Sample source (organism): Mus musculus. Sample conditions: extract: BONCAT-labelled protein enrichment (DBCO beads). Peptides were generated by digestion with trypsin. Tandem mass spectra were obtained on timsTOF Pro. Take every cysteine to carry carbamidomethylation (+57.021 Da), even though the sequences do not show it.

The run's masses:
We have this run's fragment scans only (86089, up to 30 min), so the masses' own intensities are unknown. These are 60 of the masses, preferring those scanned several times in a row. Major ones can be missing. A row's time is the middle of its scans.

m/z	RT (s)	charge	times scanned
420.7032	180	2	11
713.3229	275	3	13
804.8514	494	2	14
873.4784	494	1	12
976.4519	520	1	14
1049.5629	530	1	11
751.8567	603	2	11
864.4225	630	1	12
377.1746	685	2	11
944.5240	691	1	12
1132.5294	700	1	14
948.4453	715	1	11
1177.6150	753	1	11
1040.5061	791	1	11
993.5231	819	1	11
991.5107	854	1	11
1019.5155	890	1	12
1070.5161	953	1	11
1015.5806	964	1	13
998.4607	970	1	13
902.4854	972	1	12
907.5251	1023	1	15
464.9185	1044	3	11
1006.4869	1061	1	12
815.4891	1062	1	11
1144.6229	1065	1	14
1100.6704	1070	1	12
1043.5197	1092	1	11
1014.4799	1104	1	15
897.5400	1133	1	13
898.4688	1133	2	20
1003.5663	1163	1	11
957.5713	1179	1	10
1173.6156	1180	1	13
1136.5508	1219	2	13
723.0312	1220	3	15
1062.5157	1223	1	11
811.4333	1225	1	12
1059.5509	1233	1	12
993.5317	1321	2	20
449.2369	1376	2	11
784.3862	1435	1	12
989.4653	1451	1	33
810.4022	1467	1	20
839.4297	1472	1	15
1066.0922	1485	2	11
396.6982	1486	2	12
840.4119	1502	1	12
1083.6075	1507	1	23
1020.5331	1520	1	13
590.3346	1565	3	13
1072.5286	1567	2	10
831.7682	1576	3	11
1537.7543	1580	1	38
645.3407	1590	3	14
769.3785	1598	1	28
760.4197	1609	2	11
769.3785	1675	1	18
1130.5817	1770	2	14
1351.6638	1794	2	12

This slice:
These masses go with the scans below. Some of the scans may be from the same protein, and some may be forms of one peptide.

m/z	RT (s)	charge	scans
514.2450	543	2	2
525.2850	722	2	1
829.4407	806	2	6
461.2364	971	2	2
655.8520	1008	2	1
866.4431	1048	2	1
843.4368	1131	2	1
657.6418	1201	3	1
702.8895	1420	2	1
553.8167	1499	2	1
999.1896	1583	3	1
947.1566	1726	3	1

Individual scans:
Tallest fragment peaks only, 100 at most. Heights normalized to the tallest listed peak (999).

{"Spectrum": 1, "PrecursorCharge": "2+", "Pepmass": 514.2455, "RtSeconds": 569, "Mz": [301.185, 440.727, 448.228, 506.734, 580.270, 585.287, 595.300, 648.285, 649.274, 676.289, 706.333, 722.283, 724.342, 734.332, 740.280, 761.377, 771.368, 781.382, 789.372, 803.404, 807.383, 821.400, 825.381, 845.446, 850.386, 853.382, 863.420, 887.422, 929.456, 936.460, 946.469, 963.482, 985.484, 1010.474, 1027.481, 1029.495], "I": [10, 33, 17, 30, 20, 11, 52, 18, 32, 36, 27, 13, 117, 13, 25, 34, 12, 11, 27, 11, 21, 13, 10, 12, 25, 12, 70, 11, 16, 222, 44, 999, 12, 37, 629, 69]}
Ions assigned:
* 1027.48 = prec
* 724.34 = y5
* 863.42 = y6-NH3
* 595.30 = y4
* 676.29 = b5-CH4SO
* 440.73 = y6++
* 789.37 = b6-CH4SO
* 706.33 = y5-H2O
* 740.28 = b5
* 448.23 = y3
* 722.28 = b5-H2O
* 853.38 = b6
First choice: M(+15.99)REFCIR, 90%

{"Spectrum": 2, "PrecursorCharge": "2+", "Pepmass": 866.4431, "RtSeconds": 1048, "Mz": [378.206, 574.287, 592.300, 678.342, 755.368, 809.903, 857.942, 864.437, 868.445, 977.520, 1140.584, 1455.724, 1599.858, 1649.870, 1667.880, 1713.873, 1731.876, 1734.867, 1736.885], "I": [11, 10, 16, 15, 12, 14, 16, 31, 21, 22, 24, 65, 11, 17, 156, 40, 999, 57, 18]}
Ions assigned:
* 1731.88 = prec
* 1455.72 = y13
* 864.44 = y8
* 1140.58 = y10
* 977.52 = y9
* 868.45 = b7
* 592.30 = b5
* 809.90 = y14++
* 755.37 = b6
* 378.21 = b3
* 574.29 = b5-H2O
First choice: LYTVDYLSNM(+15.99)VGGRK, 90%

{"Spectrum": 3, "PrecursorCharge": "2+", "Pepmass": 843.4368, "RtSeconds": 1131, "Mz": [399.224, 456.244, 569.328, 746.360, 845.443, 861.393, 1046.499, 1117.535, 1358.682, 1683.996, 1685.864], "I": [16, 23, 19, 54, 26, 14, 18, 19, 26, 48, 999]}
Ions assigned:
* 1685.86 = prec
* 746.36 = y6
* 1358.68 = y13
* 456.24 = b5
* 569.33 = b6
* 1117.54 = y10
* 1046.50 = y9
* 399.22 = b4
* 861.39 = y7
First choice: (+27.99)-VTVAGLAGKDPVQCSR, 35%; alternatively anything else, 65%

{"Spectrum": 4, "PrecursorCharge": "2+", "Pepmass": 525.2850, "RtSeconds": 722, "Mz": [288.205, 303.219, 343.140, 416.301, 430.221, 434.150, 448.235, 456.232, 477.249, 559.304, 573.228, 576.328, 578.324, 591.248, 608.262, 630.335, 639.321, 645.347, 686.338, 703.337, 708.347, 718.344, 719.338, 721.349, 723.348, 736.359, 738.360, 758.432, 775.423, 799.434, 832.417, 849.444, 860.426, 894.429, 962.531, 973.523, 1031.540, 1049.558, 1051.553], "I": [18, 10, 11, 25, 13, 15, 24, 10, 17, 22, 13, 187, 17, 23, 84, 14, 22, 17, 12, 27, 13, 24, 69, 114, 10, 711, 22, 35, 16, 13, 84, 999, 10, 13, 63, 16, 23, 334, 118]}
Ions assigned:
* 849.44 = y6
* 736.36 = y5
* 1049.56 = prec
* 576.33 = y4
* 832.42 = y6-NH3
* 719.34 = y5-NH3
* 962.53 = y7
* 416.30 = y3
* 559.30 = y4-NH3
* 430.22 = CLR internal
* 456.23 = b4-H2O
* 303.22 = y2
First choice: SILCCLRK, 99%

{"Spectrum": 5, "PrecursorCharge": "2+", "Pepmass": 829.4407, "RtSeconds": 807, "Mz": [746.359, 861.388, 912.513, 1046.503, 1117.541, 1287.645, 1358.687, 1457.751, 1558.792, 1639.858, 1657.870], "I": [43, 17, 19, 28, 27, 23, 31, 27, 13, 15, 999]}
Ions assigned:
* 1657.87 = prec
* 746.36 = y6
* 1358.69 = y13
* 1046.50 = y9
* 1457.75 = y14
* 1117.54 = y10
* 1287.65 = y12
* 912.51 = b10
* 861.39 = y7
* 1558.79 = y15
First choice: VTVAGLAGKDPVQCSR, 99%

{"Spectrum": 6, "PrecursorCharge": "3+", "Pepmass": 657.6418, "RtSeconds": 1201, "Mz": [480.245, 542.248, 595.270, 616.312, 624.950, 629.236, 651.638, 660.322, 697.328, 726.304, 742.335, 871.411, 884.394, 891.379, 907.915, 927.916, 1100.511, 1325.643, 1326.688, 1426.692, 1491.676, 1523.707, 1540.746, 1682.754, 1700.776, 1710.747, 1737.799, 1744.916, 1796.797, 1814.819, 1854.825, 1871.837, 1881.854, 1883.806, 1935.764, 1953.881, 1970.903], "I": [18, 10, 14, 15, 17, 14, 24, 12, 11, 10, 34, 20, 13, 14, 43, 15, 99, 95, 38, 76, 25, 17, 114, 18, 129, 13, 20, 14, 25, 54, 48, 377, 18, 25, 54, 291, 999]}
Ions assigned:
* 1970.90 = prec
* 1871.84 = y16
* 1700.78 = y14
* 1540.75 = y13
* 1100.51 = y9
* 1325.64 = y11
* 1426.69 = y12
* 1814.82 = y15
* 1854.83 = y16-NH3
* 907.92 = y15++
* 742.34 = y6
* 1491.68 = b13
* 1796.80 = y15-H2O
* 651.64 = prec-H2O+++
* 871.41 = b8
* 480.25 = y4
* 1682.75 = y14-H2O
* 1523.71 = y13-NH3
* 927.92 = y16-NH3++
* 629.24 = b6-NH3
* 595.27 = y5
* 884.39 = b15++
* 542.25 = y9-NH3++
First choice: VGNCNTPKPNFFDFEGK, 99%

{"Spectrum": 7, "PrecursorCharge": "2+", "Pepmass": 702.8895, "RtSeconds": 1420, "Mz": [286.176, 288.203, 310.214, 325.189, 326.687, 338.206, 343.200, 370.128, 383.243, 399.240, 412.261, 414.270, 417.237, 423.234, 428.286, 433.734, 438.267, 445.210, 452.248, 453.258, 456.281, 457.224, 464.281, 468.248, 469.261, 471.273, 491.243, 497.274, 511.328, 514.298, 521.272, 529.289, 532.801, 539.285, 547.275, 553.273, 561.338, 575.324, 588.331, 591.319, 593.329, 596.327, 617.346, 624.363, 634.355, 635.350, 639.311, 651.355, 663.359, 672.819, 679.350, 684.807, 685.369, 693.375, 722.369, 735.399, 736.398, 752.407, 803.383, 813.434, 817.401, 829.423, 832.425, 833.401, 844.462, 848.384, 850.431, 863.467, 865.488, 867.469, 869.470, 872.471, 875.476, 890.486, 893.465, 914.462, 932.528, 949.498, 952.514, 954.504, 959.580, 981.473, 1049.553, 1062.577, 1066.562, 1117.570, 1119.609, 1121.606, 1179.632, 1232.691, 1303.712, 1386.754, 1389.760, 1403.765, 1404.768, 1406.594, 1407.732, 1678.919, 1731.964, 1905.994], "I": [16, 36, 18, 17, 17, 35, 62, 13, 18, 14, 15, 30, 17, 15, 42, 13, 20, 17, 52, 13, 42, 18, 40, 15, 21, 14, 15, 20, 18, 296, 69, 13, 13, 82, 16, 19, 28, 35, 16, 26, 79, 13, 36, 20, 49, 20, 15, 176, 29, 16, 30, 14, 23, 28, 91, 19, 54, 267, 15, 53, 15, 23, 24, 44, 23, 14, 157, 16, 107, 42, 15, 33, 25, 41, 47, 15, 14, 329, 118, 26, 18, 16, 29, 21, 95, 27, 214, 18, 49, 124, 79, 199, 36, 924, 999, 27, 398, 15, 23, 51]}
Ions assigned:
* 1404.77 = prec
* 949.50 = y8
* 1119.61 = y10
* 850.43 = y7
* 1232.69 = y11
* 722.37 = y6
* 1303.71 = y12
* 593.33 = y5
* 343.20 = b4
* 833.40 = y7-NH3
* 428.29 = a5
* 456.28 = b5
* 464.28 = y4
* 575.32 = y5-H2O
* 832.43 = y7-H2O
* 1062.58 = y9
* 438.27 = b5-H2O
* 325.19 = b4-H2O
* 981.47 = b10-NH3
* 286.18 = b3
First choice: TALGIVQEEGFLK, 99%

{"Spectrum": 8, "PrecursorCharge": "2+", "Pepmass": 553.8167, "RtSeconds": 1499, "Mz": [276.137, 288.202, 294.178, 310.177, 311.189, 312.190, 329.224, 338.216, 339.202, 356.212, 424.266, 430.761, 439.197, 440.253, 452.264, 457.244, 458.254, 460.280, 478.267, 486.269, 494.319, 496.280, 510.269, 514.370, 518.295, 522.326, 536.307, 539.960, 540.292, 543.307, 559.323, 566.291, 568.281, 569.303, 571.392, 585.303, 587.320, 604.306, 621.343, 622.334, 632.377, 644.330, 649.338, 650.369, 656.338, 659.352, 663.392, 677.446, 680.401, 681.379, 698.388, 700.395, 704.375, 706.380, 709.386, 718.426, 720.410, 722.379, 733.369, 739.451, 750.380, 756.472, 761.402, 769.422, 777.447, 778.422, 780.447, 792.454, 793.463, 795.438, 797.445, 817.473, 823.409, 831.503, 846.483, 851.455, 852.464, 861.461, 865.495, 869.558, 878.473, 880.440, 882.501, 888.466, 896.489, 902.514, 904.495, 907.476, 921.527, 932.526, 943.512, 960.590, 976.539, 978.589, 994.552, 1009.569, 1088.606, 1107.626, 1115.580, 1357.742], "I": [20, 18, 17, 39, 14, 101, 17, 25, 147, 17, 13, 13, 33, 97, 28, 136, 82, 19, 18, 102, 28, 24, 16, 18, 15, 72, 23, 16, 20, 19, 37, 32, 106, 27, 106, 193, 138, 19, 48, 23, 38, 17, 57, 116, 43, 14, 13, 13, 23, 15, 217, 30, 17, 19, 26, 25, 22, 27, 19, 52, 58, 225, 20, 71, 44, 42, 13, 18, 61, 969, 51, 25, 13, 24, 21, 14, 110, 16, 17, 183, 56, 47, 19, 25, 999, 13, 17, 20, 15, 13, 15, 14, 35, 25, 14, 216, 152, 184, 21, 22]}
Ions assigned:
* 896.49 = y7
* 795.44 = y6
* 698.39 = y5
* 1009.57 = y8
* 585.30 = y4
* 339.20 = PLQ internal
* 457.24 = y3
* 568.28 = y4-NH3
* 486.27 = PLQF internal
* 312.19 = b3
* 440.25 = TPLQ internal
* 522.33 = b5
* 649.34 = PLQFY internal
* 878.47 = y7-H2O
* 797.45 = b7
* 778.42 = y6-NH3
* 310.18 = y2
* 632.38 = b6-H2O
* 439.20 = QFY internal
* 496.28 = y8-H2O++
* 294.18 = b3-H2O
First choice: PITPLQFYK, 99%

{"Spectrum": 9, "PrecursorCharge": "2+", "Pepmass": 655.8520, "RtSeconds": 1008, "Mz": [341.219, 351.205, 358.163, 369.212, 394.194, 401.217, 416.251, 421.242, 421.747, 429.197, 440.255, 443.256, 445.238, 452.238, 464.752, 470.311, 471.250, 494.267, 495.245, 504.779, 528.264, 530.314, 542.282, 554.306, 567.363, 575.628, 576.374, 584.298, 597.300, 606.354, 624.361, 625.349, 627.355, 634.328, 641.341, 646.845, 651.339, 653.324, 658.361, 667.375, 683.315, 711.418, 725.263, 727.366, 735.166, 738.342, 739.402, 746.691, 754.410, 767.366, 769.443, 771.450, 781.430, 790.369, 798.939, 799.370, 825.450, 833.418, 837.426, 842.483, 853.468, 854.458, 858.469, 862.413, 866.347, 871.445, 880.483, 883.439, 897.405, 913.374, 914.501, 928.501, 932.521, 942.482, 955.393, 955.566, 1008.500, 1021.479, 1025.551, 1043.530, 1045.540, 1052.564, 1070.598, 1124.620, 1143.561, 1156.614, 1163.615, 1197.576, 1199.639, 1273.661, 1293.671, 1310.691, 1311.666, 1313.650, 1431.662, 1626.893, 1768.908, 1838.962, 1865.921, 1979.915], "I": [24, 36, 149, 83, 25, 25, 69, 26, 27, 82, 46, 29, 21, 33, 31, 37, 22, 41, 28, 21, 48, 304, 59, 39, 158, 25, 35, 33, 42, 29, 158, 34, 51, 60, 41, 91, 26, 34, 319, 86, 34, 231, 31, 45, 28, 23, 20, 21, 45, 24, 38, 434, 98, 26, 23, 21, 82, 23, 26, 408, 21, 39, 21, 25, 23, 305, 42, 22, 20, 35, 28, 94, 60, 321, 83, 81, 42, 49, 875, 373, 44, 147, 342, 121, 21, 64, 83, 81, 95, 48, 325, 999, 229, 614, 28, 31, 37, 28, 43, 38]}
Ions assigned:
* 1310.69 = prec
* 1043.53 = y10
* 942.48 = y9
* 871.45 = y8
* 711.42 = y7
* 567.36 = y5
* 646.85 = prec-H2O++
* 369.21 = b4
* 1156.61 = y11
* 440.26 = b5
* 597.30 = b12++
* 470.31 = y4
* 351.21 = b4-H2O
* 341.22 = a4
First choice: GPLTACSGPPVRV, 99%

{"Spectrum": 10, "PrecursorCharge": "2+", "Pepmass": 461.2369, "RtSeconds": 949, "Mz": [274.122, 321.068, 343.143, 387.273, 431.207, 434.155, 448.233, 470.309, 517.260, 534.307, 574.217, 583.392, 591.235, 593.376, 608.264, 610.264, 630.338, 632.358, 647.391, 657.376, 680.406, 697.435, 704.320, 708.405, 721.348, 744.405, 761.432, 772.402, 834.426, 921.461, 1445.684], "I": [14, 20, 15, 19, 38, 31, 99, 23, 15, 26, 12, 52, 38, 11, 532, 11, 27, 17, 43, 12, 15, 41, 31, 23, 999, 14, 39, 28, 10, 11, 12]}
Relative to scan 4, the neutral mass is about 128.10 Da lighter. Moved by the same mass: that scan's y4 to 448.23 (y3 here), y5 to 608.26 (y4 here), y6 to 721.35 (y5 here), y7 to 834.43 (y6 here).
Ions assigned:
* 721.35 = y5
* 608.26 = y4
* 448.23 = y3
* 591.24 = y4-NH3
* 431.21 = y3-NH3
* 704.32 = y5-NH3
* 434.16 = LCC internal
* 321.07 = CC internal
* 274.12 = LC internal
* 921.46 = prec
* 834.43 = y6
First choice: SILCCLR, 98%

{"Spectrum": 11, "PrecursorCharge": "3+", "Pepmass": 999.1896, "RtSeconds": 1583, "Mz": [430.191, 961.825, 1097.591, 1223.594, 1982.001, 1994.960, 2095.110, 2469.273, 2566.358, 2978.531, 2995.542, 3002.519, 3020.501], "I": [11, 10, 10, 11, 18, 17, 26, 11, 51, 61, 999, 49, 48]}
Ions assigned:
* 2995.54 = prec
* 2566.36 = y22
* 2095.11 = y18
* 1982.00 = y17
* 2469.27 = y21
* 430.19 = b4
* 1097.59 = y19++
First choice: LNSDPQFVLAQNVGTTHDLLDICLRR, 60%; alternatively anything else, 40%

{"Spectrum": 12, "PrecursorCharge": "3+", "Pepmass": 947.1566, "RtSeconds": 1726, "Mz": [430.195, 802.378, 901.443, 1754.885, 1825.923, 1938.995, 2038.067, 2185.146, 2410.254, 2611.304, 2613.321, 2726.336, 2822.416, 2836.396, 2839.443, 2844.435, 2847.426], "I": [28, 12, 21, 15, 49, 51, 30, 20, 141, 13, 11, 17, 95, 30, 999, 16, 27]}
Ions assigned:
* 2839.44 = prec
* 2410.25 = y21
* 1939.00 = y17
* 1825.92 = y16
* 2038.07 = y18
* 430.20 = b4
* 901.44 = b8
* 2185.15 = y19
* 2726.34 = y24
* 1754.89 = y15
* 802.38 = b7
First choice: LNSDPQFVLAQNVGTTHDLLDICLR, 90%

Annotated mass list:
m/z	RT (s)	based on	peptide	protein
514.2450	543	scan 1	M(+15.99)REFCIR	Blmh
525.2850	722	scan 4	SILCCLRK	Ptges3
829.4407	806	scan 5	VTVAGLAGKDPVQCSR	Park7
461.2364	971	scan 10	SILCCLR	Ptges3
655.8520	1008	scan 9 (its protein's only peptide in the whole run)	GPLTACSGPPVRV	Tmem198 (rests on one peptide)
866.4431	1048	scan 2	LYTVDYLSNM(+15.99)VGGRK	Blmh
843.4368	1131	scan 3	(+27.99)-VTVAGLAGKDPVQCSR (only a guess)	Park7, if the peptide is right
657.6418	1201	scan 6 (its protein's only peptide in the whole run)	VGNCNTPKPNFFDFEGK	Acbd6 (rests on one peptide)
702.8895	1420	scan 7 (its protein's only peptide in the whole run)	TALGIVQEEGFLK	Slc25a27 (rests on one peptide)
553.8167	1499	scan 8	PITPLQFYK	Blmh
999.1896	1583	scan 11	LNSDPQFVLAQNVGTTHDLLDICLRR (uncertain)	Blmh, if the peptide is right
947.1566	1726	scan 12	LNSDPQFVLAQNVGTTHDLLDICLR	Blmh

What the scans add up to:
- Scans 1, 2, 8 and 12: 4 peptides of Bleomycin hydrolase (Blmh, Q8R016). These scans cover residues 18-42, 185-191, 247-255 and 283-297 of its 455 residues. Scan 11 may belong here too.
- Scans 4 and 10: 2 peptides of Prostaglandin E synthase 3 (Ptges3, Q9R0Q7). These scans cover residues 72-79 of its 160 residues.